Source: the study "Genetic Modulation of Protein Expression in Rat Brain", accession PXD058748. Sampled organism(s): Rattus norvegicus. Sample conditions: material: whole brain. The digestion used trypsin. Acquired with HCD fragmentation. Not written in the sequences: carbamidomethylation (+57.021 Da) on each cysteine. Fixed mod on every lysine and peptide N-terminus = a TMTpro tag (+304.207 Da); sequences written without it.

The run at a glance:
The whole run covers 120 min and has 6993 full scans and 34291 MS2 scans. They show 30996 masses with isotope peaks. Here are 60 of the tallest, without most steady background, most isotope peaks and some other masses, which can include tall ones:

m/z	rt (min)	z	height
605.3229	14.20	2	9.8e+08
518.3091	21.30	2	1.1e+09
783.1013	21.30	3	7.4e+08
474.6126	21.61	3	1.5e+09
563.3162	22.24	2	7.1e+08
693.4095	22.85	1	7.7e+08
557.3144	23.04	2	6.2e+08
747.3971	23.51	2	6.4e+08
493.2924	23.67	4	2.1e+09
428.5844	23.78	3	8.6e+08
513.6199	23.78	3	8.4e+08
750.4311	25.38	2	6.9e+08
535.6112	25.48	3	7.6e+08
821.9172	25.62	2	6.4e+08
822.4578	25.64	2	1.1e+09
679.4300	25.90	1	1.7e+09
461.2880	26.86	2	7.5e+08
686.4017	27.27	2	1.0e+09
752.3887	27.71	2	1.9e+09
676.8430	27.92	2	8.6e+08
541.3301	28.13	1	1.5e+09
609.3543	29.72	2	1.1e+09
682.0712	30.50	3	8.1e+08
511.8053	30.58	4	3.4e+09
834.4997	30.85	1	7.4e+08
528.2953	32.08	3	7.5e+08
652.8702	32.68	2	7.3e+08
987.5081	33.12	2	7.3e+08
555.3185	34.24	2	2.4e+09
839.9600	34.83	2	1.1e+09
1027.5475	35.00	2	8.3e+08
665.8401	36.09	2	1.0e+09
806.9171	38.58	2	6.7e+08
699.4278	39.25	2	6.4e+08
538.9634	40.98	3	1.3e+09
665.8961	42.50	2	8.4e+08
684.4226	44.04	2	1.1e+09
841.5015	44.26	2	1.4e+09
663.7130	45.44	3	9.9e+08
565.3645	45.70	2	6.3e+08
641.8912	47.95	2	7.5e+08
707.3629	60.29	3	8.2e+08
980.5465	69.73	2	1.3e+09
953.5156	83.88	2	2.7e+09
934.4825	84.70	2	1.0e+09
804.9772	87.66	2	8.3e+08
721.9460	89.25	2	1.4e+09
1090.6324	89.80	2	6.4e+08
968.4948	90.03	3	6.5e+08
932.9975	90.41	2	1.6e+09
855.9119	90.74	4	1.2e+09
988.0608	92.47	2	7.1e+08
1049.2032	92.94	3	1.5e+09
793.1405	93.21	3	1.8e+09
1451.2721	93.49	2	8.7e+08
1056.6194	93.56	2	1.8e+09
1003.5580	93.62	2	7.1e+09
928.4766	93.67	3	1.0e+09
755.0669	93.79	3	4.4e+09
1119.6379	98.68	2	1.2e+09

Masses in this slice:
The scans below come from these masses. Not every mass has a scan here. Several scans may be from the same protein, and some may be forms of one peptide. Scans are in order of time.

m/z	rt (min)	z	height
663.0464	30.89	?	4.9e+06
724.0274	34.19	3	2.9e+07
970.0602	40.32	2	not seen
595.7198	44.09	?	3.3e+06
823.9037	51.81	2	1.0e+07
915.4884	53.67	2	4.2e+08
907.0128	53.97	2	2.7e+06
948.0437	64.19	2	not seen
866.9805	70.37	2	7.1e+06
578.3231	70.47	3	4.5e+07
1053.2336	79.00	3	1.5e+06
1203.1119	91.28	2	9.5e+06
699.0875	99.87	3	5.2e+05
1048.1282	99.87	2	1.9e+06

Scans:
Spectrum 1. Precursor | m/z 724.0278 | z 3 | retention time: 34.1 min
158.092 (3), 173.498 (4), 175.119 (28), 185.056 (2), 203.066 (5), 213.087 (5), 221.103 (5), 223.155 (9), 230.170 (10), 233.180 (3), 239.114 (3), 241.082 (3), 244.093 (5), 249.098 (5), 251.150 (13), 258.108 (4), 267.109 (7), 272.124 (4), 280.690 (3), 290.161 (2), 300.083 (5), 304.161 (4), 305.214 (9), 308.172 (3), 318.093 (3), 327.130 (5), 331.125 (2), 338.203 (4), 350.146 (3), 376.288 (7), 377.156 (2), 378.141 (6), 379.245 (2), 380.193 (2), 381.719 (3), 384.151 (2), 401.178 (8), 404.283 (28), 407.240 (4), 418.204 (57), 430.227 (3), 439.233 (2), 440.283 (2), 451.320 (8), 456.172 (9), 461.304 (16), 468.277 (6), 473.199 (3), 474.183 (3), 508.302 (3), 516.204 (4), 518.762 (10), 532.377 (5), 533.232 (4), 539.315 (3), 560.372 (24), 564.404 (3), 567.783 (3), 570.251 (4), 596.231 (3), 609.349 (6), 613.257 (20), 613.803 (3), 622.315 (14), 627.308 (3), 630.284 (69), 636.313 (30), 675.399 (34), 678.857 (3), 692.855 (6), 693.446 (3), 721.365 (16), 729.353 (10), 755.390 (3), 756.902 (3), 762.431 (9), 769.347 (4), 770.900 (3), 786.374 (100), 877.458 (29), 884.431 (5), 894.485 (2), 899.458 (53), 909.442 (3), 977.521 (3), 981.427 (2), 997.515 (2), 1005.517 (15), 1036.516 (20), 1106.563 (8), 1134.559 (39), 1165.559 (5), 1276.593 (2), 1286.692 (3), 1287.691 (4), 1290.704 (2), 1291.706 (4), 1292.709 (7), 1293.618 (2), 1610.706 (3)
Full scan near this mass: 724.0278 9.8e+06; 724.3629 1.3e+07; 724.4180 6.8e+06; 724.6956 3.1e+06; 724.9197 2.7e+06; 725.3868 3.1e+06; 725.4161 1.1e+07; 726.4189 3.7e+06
Sequence: VGVDSDQEHLGVPDNER
Confidence: 99%
Protein: Sodium/hydrogen exchanger 6 (Slc9a6, D3ZJ86)
What each peak is: 175.12 [y1]; 304.16 [y2]; 418.20 [y3]; 533.23 [y4]; 630.28 [y5]; 729.35 [y6]; 786.37 [y7]; 899.46 [y8]; 1036.52 [y9]; 518.76 [y9++]; 1165.56 [y10]; 1293.62 [y11]; 1610.71 [y14]; 404.28 [b1]; 461.30 [b2]; 560.37 [b3]; 675.40 [b4]; 762.43 [b5]; 877.46 [b6]; 1005.52 [b7]; 1134.56 [b8]; 636.31 [b9++]; 692.86 [b10++]; 721.37 [b11++]; 770.90 [b12++]; 158.09 [y1-NH3]; 401.18 [y3-NH3]; 516.20 [y4-NH3]; 613.26 [y5-NH3]; 769.35 [y7-NH3]; 1276.59 [y11-NH3]; 627.31 [b9-H2O++]; 376.29 [a1]; 532.38 [a3]; 977.52 [a7]; 1106.56 [a8]; 185.06 [int(DS-H2O)]; 203.07 [int(DS)]; 213.09 [int(PD)]; 223.16 [int(HL-CO)]; 239.11 [int(EH-CO)]; 244.09 [int(DQ)]; 249.10 [int(EH-H2O)]; 251.15 [int(HL)]; 258.11 [int(QE)]; 267.11 [int(EH)]; 272.12 [int(GVD)]; 300.08 [int(DSD-H2O)]; 308.17 [int(HLG)]; 318.09 [int(DSD)]; 327.13 [int(PDN)]; 331.13 [int(SDQ)]; 380.19 [int(EHL)]; 407.24 [int(HLGV)]; 456.17 [int(PDNE)]; 305.21 [whole tag]

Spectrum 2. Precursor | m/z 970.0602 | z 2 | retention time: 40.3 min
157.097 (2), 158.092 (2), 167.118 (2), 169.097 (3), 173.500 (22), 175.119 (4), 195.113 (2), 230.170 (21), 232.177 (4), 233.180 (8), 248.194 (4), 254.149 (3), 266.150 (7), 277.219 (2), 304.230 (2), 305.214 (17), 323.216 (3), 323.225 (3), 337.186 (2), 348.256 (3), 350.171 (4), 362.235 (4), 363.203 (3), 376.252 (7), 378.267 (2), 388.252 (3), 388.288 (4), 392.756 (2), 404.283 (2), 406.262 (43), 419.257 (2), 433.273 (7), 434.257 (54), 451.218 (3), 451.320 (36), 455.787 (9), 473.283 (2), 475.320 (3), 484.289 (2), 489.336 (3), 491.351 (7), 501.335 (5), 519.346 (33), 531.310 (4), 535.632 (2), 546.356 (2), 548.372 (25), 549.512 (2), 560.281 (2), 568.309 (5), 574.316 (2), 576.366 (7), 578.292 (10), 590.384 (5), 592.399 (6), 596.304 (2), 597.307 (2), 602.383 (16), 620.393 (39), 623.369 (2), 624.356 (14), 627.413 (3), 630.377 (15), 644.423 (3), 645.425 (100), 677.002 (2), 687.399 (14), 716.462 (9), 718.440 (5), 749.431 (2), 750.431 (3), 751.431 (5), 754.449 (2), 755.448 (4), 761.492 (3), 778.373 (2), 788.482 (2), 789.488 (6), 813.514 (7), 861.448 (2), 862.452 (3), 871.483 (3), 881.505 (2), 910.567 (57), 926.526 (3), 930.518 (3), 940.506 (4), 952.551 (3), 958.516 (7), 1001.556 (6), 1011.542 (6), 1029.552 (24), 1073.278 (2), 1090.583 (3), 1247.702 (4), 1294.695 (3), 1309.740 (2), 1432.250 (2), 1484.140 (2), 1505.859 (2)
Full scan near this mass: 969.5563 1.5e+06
Sequence: EPVGPSSAPPAPPK
Confidence: 99%
Protein: Regulation of nuclear pre-mRNA domain containing 2 (Rprd2, A0A0G2JTD1)
What each peak is: 451.32 [y1]; 548.37 [y2]; 645.43 [y3]; 716.46 [y4]; 813.51 [y5]; 910.57 [y6]; 1309.74 [y11]; 1505.86 [y13]; 434.26 [b1]; 531.31 [b2]; 630.38 [b3]; 687.40 [b4]; 871.48 [b6]; 958.52 [b7]; 1029.55 [b8]; 1294.70 [b11]; 627.41 [y3-H2O]; 940.51 [b7-H2O]; 1011.54 [b8-H2O]; 406.26 [a1]; 602.38 [a3]; 930.52 [a7]; 1001.56 [a8]; 157.10 [int(VG)]; 167.12 [int(PP-CO)]; 169.10 [int(AP)]; 195.11 [int(PP)]; 254.15 [int(PVG)]; 266.15 [int(APP)]; 337.19 [int(APPA)]; 363.20 [int(PPAP)]; 305.21 [whole tag]

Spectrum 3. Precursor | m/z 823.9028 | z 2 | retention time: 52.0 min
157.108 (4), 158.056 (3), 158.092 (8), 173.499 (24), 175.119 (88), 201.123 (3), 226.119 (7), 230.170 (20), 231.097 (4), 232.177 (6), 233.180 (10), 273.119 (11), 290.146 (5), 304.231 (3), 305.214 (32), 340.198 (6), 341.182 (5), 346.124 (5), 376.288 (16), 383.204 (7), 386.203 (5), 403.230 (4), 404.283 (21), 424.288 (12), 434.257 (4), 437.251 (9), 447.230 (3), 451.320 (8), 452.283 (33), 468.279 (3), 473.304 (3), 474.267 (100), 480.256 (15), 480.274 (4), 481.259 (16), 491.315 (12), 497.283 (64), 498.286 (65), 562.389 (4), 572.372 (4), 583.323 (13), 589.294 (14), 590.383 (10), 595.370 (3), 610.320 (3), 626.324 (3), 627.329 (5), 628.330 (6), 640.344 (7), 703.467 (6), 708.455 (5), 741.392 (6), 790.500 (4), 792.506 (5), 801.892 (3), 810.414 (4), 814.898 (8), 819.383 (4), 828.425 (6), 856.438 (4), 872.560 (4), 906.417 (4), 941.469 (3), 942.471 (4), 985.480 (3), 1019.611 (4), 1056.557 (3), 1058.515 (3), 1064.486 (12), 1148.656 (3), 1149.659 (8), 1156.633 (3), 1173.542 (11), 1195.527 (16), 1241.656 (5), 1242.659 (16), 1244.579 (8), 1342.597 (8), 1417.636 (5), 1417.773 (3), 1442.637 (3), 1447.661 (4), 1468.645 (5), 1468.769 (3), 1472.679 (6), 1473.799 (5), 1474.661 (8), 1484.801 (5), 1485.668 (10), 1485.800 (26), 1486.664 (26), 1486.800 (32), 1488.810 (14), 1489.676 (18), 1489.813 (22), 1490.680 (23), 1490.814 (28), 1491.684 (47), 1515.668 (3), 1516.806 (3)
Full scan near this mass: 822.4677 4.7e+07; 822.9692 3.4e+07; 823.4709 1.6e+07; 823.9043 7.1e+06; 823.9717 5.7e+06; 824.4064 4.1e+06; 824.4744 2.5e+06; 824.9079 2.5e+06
Sequence: FMGTSTEDALDR
Confidence: 99%
Protein: Sodium/hydrogen exchanger 6 (Slc9a6, D3ZJ86)
What each peak is: 175.12 [y1]; 290.15 [y2]; 403.23 [y3]; 474.27 [y4]; 589.29 [y5]; 819.38 [y7]; 906.42 [y8]; 1064.49 [y10]; 1195.53 [y11]; 452.28 [b1]; 583.32 [b2]; 640.34 [b3]; 741.39 [b4]; 828.43 [b5]; 1058.52 [b7]; 1173.54 [b8]; 1244.58 [b9]; 1472.68 [b11]; 157.11 [y1-H2O]; 158.09 [y1-NH3]; 273.12 [y2-NH3]; 386.20 [y3-NH3]; 810.41 [b5-H2O]; 424.29 [a1]; 814.90 [prec-H2O++]; 346.12 [int(TED)]; 305.21 [whole tag]
Probably mixed in: VSVISVEEPPQR (2+), giving 491.32 [b2]; 497.28 [y4]; 590.38 [b3]; 626.32 [y5]; 703.47 [b4]; 790.50 [b5]; 941.47 [y8]

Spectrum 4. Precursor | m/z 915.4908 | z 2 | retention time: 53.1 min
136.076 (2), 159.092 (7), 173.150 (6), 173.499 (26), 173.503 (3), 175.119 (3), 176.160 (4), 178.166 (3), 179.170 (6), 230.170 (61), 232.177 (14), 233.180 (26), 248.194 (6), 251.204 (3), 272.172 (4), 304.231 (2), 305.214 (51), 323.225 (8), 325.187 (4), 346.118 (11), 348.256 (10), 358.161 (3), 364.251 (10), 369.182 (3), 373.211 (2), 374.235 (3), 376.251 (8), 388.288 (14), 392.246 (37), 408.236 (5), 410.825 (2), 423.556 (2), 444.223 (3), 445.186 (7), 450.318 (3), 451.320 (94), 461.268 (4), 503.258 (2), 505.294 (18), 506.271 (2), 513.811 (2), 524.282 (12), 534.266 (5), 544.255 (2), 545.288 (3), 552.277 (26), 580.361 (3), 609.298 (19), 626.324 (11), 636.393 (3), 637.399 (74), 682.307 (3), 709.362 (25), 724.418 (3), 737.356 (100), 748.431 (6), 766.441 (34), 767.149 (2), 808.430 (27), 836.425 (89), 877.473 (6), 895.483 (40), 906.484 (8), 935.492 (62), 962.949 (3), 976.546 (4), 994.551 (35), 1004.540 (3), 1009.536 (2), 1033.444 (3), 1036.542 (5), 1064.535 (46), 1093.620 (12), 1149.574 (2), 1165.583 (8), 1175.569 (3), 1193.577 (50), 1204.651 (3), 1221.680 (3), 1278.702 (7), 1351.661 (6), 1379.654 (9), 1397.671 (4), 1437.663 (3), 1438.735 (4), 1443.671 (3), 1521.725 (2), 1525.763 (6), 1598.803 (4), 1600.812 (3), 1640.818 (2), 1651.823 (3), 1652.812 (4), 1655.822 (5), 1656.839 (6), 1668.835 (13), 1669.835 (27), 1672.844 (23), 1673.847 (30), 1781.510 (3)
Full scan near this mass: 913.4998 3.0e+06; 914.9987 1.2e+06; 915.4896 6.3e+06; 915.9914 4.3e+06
Sequence: SCGQVVEEWK
Confidence: 99%
Protein: Sodium/potassium-transporting ATPase subunit beta-2 (Atp1b2, P13638)
What each peak is: 451.32 [y1]; 637.40 [y2]; 766.44 [y3]; 895.48 [y4]; 994.55 [y5]; 1093.62 [y6]; 1221.68 [y7]; 1278.70 [y8]; 1438.74 [y9]; 392.25 [b1]; 552.28 [b2]; 609.30 [b3]; 737.36 [b4]; 836.43 [b5]; 935.49 [b6]; 1064.54 [b7]; 1193.58 [b8]; 1379.65 [b9]; 748.43 [y3-H2O]; 877.47 [y4-H2O]; 976.55 [y5-H2O]; 1204.65 [y7-NH3]; 534.27 [b2-H2O]; 1175.57 [b8-H2O]; 364.25 [a1]; 524.28 [a2]; 709.36 [a4]; 808.43 [a5]; 1036.54 [a7]; 1165.58 [a8]; 1351.66 [a9]; 906.48 [prec-H2O++]; 346.12 [int(CGQ)]; 358.16 [int(VEE)]; 445.19 [int(CGQV)]; 159.09 [W immonium]; 305.21 [whole tag]

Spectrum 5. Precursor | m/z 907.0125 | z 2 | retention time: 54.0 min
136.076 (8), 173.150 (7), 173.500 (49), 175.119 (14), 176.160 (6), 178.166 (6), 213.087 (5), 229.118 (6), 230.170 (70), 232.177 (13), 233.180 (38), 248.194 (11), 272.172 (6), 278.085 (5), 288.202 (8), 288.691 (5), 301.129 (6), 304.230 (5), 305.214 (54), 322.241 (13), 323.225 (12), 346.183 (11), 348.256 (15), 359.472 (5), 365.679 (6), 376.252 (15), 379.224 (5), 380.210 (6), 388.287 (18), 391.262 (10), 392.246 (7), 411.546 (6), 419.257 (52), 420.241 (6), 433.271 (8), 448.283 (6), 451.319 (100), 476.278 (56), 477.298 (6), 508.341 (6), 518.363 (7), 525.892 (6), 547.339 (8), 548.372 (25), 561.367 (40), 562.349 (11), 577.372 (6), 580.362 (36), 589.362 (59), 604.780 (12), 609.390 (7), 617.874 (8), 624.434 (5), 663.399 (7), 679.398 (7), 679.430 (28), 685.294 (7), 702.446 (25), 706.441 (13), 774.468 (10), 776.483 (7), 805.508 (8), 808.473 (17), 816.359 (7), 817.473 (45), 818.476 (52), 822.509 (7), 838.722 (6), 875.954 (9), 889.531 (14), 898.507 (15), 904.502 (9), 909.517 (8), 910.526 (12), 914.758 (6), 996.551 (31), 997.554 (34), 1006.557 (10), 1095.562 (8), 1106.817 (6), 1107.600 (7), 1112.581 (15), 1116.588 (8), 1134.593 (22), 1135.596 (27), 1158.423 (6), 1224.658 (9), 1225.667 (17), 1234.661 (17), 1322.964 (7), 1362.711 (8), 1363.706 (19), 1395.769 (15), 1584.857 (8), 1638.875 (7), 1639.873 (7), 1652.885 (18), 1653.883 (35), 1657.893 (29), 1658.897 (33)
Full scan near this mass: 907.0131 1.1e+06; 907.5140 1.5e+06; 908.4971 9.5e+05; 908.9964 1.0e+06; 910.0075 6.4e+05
Sequence: NGILDSTEVEK
Confidence: 99%
Protein: Diacylglycerol kinase alpha (Dgka, P51556)
What each peak is: 451.32 [y1]; 580.36 [y2]; 679.43 [y3]; 808.47 [y4]; 909.52 [y5]; 996.55 [y6]; 1224.66 [y8]; 419.26 [b1]; 476.28 [b2]; 589.36 [b3]; 702.45 [b4]; 817.47 [b5]; 904.50 [b6]; 1134.59 [b8]; 1362.71 [b10]; 562.35 [y2-H2O]; 1116.59 [b8-H2O]; 391.26 [a1]; 448.28 [a2]; 561.37 [a3]; 898.51 [prec-NH3++]; 305.21 [whole tag]; 997.55 [y6 iso1]; 1135.60 [b8 iso1]

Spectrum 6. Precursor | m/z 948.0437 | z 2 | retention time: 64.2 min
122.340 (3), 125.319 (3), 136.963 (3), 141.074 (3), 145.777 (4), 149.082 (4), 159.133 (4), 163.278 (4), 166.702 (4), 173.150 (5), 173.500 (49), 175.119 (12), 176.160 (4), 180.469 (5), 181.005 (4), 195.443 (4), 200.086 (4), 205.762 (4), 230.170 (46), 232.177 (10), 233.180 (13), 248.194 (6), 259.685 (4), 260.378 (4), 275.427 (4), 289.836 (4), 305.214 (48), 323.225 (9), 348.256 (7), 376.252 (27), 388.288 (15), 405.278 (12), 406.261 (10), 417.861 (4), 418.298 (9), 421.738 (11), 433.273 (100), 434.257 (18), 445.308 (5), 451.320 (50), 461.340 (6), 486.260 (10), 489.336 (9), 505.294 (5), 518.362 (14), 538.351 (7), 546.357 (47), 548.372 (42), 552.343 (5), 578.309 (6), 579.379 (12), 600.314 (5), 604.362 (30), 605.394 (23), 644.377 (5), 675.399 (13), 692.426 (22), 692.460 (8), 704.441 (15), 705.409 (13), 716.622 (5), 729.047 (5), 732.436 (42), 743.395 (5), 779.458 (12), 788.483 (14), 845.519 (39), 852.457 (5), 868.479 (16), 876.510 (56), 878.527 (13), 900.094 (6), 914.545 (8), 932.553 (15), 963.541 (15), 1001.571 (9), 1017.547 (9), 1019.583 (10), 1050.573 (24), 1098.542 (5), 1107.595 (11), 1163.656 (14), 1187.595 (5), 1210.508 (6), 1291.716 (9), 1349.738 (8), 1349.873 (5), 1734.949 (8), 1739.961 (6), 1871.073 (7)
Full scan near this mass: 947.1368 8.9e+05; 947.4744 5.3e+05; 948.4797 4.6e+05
Sequence: QIWLSSPSSGPK
Confidence: 99%
Protein: Frataxin, mitochondrial (Fxn, M0RAK4)
What each peak is: 451.32 [y1]; 548.37 [y2]; 605.39 [y3]; 692.43 [y4]; 779.46 [y5]; 876.51 [y6]; 963.54 [y7]; 1050.57 [y8]; 1163.66 [y9]; 1349.74 [y10]; 433.27 [b1]; 546.36 [b2]; 732.44 [b3]; 845.52 [b4]; 932.55 [b5]; 1019.58 [b6]; 675.40 [y4-NH3]; 914.55 [b5-H2O]; 1001.57 [b6-H2O]; 405.28 [a1]; 518.36 [a2]; 704.44 [a3]; 305.21 [whole tag]

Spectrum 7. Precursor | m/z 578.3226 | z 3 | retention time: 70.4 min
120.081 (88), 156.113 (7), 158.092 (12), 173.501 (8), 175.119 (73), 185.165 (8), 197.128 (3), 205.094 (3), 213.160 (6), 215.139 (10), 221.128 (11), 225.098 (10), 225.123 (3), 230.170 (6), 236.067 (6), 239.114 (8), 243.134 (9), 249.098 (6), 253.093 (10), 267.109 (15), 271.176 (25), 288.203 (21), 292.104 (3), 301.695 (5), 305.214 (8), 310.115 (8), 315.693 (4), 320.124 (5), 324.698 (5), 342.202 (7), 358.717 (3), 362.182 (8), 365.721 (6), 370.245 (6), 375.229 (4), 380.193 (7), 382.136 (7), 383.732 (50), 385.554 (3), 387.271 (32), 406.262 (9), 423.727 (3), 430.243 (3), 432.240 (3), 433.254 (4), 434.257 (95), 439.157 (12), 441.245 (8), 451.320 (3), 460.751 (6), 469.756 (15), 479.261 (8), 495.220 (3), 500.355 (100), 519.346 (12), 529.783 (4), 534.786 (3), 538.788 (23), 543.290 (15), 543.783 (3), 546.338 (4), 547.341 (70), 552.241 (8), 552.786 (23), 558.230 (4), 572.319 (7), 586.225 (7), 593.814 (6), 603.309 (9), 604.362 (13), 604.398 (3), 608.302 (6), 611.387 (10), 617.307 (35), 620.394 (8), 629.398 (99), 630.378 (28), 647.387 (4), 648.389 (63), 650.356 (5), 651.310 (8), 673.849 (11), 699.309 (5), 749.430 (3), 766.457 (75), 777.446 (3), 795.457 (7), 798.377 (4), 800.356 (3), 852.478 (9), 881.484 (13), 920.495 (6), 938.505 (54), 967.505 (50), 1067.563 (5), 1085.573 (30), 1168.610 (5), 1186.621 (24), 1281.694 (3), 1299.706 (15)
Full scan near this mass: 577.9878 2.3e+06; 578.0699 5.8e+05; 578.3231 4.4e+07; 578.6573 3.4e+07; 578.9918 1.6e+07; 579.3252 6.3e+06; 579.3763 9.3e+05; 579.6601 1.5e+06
Sequence: ELTFGDHELVIR
Confidence: 99%
Protein: Sodium/hydrogen exchanger 6 (Slc9a6, D3ZJ86)
What each peak is: 175.12 [y1]; 288.20 [y2]; 387.27 [y3]; 500.36 [y4]; 629.40 [y5]; 766.46 [y6]; 383.73 [y6++]; 881.48 [y7]; 441.25 [y7++]; 938.51 [y8]; 469.76 [y8++]; 1085.57 [y9]; 543.29 [y9++]; 1186.62 [y10]; 593.81 [y10++]; 1299.71 [y11]; 650.36 [y11++]; 434.26 [b1]; 547.34 [b2]; 648.39 [b3]; 795.46 [b4]; 852.48 [b5]; 967.51 [b6]; 552.79 [b7++]; 617.31 [b8++]; 673.85 [b9++]; 158.09 [y1-NH3]; 271.18 [y2-NH3]; 370.25 [y3-NH3]; 611.39 [y5-H2O]; 749.43 [y6-NH3]; 432.24 [y7-H2O++]; 920.50 [y8-H2O]; 460.75 [y8-H2O++]; 1067.56 [y9-H2O]; 1168.61 [y10-H2O]; 1281.69 [y11-H2O]; 630.38 [b3-H2O]; 777.45 [b4-H2O]; 543.78 [b7-H2O++]; 608.30 [b8-H2O++]; 406.26 [a1]; 519.35 [a2]; 620.39 [a3]; 572.32 [prec-H2O+++]; 185.17 [int(LV-CO)]; 197.13 [int(LT-H2O)]; 213.16 [int(LV)]; 215.14 [int(LT)]; 225.10 [int(DH-CO)]; 225.12 [int(EL-H2O)]; 239.11 [int(HE-CO)]; 243.13 [int(EL)]; 249.10 [int(HE-H2O)]; 253.09 [int(DH)]; 267.11 [int(HE)]; 310.12 [int(GDH)]; 320.12 [int(FGD)]; 342.20 [int(ELV)]; 362.18 [int(HEL-H2O)]; 380.19 [int(HEL)]; 382.14 [int(DHE)]; 439.16 [int(GDHE)]; 479.26 [int(HELV)]; 495.22 [int(DHEL)]; 120.08 [F immonium]; 305.21 [whole tag]

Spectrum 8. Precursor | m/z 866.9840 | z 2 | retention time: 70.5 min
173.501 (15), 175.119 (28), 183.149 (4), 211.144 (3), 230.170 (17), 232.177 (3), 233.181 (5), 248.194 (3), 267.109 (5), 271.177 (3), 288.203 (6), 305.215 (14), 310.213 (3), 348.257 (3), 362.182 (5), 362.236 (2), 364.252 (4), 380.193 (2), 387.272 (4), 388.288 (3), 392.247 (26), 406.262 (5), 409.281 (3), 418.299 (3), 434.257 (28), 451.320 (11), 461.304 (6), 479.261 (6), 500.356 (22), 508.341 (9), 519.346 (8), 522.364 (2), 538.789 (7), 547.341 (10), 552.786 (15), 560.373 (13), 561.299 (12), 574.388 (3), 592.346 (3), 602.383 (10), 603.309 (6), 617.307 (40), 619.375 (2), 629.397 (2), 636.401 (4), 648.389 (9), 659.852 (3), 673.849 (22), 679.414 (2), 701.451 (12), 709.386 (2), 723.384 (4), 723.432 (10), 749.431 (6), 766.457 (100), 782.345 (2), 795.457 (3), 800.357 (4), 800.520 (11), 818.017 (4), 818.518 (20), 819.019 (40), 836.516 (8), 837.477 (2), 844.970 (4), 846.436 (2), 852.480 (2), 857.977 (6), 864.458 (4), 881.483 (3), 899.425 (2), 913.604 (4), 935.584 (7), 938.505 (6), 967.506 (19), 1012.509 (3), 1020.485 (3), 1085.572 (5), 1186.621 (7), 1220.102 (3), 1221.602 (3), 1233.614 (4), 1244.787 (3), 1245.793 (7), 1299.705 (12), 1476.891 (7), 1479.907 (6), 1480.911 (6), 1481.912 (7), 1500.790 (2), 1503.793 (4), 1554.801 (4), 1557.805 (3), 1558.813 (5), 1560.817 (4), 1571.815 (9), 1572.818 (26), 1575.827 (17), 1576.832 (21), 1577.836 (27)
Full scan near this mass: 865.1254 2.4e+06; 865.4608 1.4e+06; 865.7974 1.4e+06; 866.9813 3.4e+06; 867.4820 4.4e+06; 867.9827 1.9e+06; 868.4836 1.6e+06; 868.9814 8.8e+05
The same neutral mass as scan 7, at another charge and at about the same time. The peaks in common include scan 7's y4, y5, y6, y7, y8, y9, y10 and y11.
Sequence: ELTFGDHELVIR
Confidence: 99%
Protein: Sodium/hydrogen exchanger 6 (Slc9a6, D3ZJ86)
What each peak is: 175.12 [y1]; 288.20 [y2]; 387.27 [y3]; 500.36 [y4]; 629.40 [y5]; 766.46 [y6]; 881.48 [y7]; 938.51 [y8]; 1085.57 [y9]; 1186.62 [y10]; 1299.71 [y11]; 434.26 [b1]; 547.34 [b2]; 648.39 [b3]; 795.46 [b4]; 852.48 [b5]; 967.51 [b6]; 552.79 [b7++]; 1233.61 [b8]; 617.31 [b8++]; 673.85 [b9++]; 723.38 [b10++]; 271.18 [y2-NH3]; 749.43 [y6-NH3]; 864.46 [y7-NH3]; 406.26 [a1]; 519.35 [a2]; 857.98 [prec-H2O++]; 267.11 [int(HE)]; 362.18 [int(HEL-H2O)]; 380.19 [int(HEL)]; 479.26 [int(HELV)]; 305.22 [whole tag]

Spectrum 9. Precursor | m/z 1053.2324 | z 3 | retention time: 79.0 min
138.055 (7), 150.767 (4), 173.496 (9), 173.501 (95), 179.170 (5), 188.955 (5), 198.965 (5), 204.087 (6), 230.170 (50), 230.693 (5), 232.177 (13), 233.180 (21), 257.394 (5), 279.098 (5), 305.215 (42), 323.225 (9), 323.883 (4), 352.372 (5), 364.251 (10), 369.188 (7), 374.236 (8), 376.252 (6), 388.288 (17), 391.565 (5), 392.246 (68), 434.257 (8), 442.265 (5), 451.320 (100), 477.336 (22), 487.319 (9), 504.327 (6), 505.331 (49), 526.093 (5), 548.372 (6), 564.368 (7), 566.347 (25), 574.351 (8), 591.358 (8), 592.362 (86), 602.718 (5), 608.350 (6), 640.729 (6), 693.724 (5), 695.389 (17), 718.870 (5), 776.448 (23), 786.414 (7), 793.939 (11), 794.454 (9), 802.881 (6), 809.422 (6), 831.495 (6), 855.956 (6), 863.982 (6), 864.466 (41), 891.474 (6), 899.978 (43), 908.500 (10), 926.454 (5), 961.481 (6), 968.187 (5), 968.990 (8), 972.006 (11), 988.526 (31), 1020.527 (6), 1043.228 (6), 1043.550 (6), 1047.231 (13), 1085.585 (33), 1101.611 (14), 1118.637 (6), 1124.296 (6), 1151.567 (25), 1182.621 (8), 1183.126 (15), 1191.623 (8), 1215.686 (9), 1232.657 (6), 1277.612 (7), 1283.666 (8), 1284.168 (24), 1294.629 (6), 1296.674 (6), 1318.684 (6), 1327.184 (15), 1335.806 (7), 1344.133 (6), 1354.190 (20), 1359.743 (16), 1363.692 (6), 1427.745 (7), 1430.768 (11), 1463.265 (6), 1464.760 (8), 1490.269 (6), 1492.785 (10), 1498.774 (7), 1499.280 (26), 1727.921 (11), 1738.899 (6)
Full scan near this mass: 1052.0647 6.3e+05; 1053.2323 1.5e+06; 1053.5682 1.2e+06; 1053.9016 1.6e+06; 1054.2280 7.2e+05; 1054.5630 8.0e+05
Sequence: SISPSPDILTDRPDSGPPLNVEDK
Confidence: 99%
Protein: Calcium-independent phospholipase A2-gamma (Pnpla8, D3ZRC4)
What each peak is: 451.32 [y1]; 566.35 [y2]; 695.39 [y3]; 794.45 [y4]; 908.50 [y5]; 1118.64 [y7]; 1215.69 [y8]; 608.35 [y8++]; 1359.74 [y10]; 786.41 [y12++]; 1727.92 [y13]; 864.47 [y13++]; 1085.59 [y17++]; 1191.62 [y19++]; 1283.67 [y21++]; 1327.18 [y22++]; 392.25 [b1]; 505.33 [b2]; 592.36 [b3]; 776.45 [b5]; 988.53 [b7]; 1101.61 [b8]; 1430.77 [b11]; 793.94 [b12++]; 899.98 [b14++]; 972.01 [b16++]; 1020.53 [b17++]; 1182.62 [b20++]; 1296.67 [b22++]; 1354.19 [b23++]; 891.47 [y5-NH3]; 855.96 [y13-NH3++]; 487.32 [b2-H2O]; 574.35 [b3-H2O]; 364.25 [a1]; 477.34 [a2]; 564.37 [a3]; 1047.23 [prec-H2O+++]; 369.19 [int(DRP)]; 305.22 [whole tag]; 1183.13 [b20++ iso1]

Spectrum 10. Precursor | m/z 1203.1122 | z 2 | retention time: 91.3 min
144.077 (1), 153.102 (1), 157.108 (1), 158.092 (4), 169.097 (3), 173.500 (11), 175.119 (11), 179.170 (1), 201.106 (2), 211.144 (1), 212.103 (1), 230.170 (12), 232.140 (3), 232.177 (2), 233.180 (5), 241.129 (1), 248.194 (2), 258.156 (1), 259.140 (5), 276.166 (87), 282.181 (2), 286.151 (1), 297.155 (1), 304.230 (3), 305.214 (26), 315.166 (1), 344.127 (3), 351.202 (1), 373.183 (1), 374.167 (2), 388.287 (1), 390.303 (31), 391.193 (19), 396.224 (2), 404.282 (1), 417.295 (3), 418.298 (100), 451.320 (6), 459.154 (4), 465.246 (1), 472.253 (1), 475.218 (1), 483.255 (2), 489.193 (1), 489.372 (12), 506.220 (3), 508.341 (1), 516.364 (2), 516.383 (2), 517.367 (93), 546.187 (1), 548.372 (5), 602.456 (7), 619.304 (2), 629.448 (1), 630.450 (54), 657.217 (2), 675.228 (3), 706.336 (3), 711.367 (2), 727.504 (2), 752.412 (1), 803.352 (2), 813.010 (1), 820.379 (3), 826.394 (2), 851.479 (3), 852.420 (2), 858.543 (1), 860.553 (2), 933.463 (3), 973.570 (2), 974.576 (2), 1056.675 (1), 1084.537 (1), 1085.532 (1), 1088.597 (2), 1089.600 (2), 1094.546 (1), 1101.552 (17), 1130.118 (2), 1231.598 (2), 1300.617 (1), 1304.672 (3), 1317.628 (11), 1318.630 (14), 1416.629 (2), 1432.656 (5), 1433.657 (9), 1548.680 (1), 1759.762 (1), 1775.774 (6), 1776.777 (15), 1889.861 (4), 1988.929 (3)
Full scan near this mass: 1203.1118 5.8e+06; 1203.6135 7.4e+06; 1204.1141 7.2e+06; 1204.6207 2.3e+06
Sequence: LVLPMDDSEPALNSLDDTR
Confidence: 99%
Protein: Sodium/hydrogen exchanger 6 (Slc9a6, D3ZJ86)
What each peak is: 175.12 [y1]; 276.17 [y2]; 391.19 [y3]; 506.22 [y4]; 619.30 [y5]; 706.34 [y6]; 820.38 [y7]; 933.46 [y8]; 1101.55 [y10]; 1317.63 [y12]; 1432.66 [y13]; 1775.77 [y16]; 418.30 [b1]; 517.37 [b2]; 630.45 [b3]; 727.50 [b4]; 858.54 [b5]; 973.57 [b6]; 1088.60 [b7]; 1304.67 [b9]; 157.11 [y1-H2O]; 158.09 [y1-NH3]; 258.16 [y2-H2O]; 259.14 [y2-NH3]; 373.18 [y3-H2O]; 374.17 [y3-NH3]; 489.19 [y4-NH3]; 803.35 [y7-NH3]; 390.30 [a1]; 489.37 [a2]; 602.46 [a3]; 169.10 [int(PA)]; 211.14 [int(LP)]; 282.18 [int(PAL)]; 297.16 [int(LNS-H2O)]; 315.17 [int(LNS)]; 344.13 [int(PMD)]; 396.22 [int(PALN)]; 459.15 [int(PMDD)]; 483.26 [int(PALNS)]; 546.19 [int(PMDDS)]; 675.23 [int(PMDDSE)]; 305.21 [whole tag]; 974.58 [b6 iso1]; 1089.60 [b7 iso1]; 1318.63 [y12 iso1]

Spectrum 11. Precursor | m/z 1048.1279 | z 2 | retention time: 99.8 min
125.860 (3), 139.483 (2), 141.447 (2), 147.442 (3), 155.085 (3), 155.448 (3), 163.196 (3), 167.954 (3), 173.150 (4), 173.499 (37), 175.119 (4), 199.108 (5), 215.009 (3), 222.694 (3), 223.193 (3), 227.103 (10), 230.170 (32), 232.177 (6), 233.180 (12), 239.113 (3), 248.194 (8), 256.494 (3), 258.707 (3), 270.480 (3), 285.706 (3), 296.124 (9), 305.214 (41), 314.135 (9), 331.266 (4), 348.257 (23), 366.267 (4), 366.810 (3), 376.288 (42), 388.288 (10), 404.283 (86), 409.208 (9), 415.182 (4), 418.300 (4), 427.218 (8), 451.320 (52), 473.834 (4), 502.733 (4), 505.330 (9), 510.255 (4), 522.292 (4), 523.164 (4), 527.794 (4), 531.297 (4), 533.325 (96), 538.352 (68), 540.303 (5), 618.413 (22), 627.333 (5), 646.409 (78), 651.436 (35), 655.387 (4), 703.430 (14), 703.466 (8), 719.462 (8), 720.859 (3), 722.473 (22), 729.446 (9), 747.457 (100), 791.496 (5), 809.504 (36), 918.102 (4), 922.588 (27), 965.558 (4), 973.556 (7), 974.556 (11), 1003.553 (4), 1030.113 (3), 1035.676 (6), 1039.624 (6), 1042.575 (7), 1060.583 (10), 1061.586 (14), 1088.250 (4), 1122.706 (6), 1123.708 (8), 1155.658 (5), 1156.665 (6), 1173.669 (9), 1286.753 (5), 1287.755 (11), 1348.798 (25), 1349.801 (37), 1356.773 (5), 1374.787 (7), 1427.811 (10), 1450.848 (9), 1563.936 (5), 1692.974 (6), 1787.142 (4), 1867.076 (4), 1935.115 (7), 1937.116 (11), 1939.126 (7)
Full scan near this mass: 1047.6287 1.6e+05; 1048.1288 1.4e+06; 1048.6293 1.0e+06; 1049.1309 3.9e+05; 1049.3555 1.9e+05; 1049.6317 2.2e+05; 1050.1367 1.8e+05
Sequence: VEITPESILSALSK
Confidence: 99%
Protein: Regulation of nuclear pre-mRNA domain containing 2 (Rprd2, A0A0G2JTD1)
What each peak is: 451.32 [y1]; 538.35 [y2]; 651.44 [y3]; 722.47 [y4]; 809.50 [y5]; 922.59 [y6]; 1035.68 [y7]; 1122.71 [y8]; 1348.80 [y10]; 404.28 [b1]; 533.33 [b2]; 646.41 [b3]; 747.46 [b4]; 973.56 [b6]; 1060.58 [b7]; 1173.67 [b8]; 1286.75 [b9]; 791.50 [y5-H2O]; 729.45 [b4-H2O]; 1042.58 [b7-H2O]; 1155.66 [b8-H2O]; 376.29 [a1]; 505.33 [a2]; 618.41 [a3]; 719.46 [a4]; 1039.62 [prec-NH3++]; 199.11 [int(TP)]; 227.10 [int(PE)]; 296.12 [int(PES-H2O)]; 314.14 [int(PES)]; 415.18 [int(TPES)]; 427.22 [int(PESI)]; 540.30 [int(PESIL)]; 627.33 [int(PESILS)]; 305.21 [whole tag]; 1123.71 [y8 iso1]; 1156.67 [b8-H2O iso1]; 1349.80 [y10 iso1]

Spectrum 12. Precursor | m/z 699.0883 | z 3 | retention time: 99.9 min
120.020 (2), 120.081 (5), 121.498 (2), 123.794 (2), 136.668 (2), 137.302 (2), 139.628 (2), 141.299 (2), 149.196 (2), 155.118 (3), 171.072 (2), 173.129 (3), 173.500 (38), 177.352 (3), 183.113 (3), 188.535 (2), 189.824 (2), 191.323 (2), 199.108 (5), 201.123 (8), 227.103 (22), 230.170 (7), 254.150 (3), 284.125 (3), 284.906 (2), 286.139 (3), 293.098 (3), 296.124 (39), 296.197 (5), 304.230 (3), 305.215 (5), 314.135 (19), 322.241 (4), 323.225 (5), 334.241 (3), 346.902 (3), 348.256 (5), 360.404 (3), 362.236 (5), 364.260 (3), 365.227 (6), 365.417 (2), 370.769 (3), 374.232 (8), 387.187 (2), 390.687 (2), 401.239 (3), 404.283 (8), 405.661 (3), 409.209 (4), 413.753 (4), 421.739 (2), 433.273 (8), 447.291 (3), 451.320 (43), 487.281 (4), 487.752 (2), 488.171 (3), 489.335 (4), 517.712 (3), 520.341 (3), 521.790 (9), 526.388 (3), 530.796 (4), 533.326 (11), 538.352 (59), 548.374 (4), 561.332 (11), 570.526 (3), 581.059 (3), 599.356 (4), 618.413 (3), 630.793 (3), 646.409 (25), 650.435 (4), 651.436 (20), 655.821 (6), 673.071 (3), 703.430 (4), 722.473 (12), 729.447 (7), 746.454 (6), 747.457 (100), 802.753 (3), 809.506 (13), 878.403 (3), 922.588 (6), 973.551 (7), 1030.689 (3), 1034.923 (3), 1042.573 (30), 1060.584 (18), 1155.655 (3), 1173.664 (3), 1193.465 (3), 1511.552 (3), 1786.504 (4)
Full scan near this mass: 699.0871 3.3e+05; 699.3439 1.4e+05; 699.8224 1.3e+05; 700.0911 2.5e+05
The same neutral mass as scan 11, at another charge and at about the same time. Recurring here: scan 11's b7, b8, y1, y2, y3, y4, y5 and y6.
Sequence: VEITPESILSALSK
Confidence: 99%
Protein: Regulation of nuclear pre-mRNA domain containing 2 (Rprd2, A0A0G2JTD1)
What each peak is: 451.32 [y1]; 538.35 [y2]; 651.44 [y3]; 722.47 [y4]; 809.51 [y5]; 922.59 [y6]; 404.28 [b1]; 533.33 [b2]; 646.41 [b3]; 747.46 [b4]; 973.55 [b6]; 1060.58 [b7]; 1173.66 [b8]; 520.34 [y2-H2O]; 729.45 [b4-H2O]; 1042.57 [b7-H2O]; 1155.66 [b8-H2O]; 618.41 [a3]; 173.13 [int(SI-CO)]; 183.11 [int(SI-H2O)]; 199.11 [int(TP)]; 201.12 [int(SI)]; 227.10 [int(PE)]; 296.12 [int(PES-H2O)]; 314.14 [int(PES)]; 401.24 [int(SILS)]; 305.22 [whole tag]

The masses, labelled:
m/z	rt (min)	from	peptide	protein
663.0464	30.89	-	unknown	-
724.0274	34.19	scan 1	VGVDSDQEHLGVPDNER	Slc9a6
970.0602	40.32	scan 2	EPVGPSSAPPAPPK	Rprd2
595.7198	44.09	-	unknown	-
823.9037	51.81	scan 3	FMGTSTEDALDR	Slc9a6
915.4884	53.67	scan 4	SCGQVVEEWK	Atp1b2
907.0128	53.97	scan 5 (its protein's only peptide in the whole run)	NGILDSTEVEK	Dgka (rests on one peptide)
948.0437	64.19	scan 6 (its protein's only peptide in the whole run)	QIWLSSPSSGPK	Fxn (rests on one peptide)
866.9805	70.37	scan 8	ELTFGDHELVIR	Slc9a6
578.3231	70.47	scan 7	ELTFGDHELVIR	Slc9a6
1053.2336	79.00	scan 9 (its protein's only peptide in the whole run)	SISPSPDILTDRPDSGPPLNVEDK	Pnpla8 (rests on one peptide)
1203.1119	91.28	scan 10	LVLPMDDSEPALNSLDDTR	Slc9a6
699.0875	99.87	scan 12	VEITPESILSALSK	Rprd2
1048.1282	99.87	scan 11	VEITPESILSALSK	Rprd2

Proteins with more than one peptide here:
- Scans 1, 3, 7, 8 and 10: 4 peptides of Sodium/hydrogen exchanger 6 (Slc9a6, D3ZJ86). These scans cover residues 560-576, 672-695 and 699-717 of its 721 residues.
- Scans 2, 11 and 12: 2 peptides of Regulation of nuclear pre-mRNA domain containing 2 (Rprd2, A0A0G2JTD1). These scans cover residues 515-528 and 1208-1221 of its 1481 residues.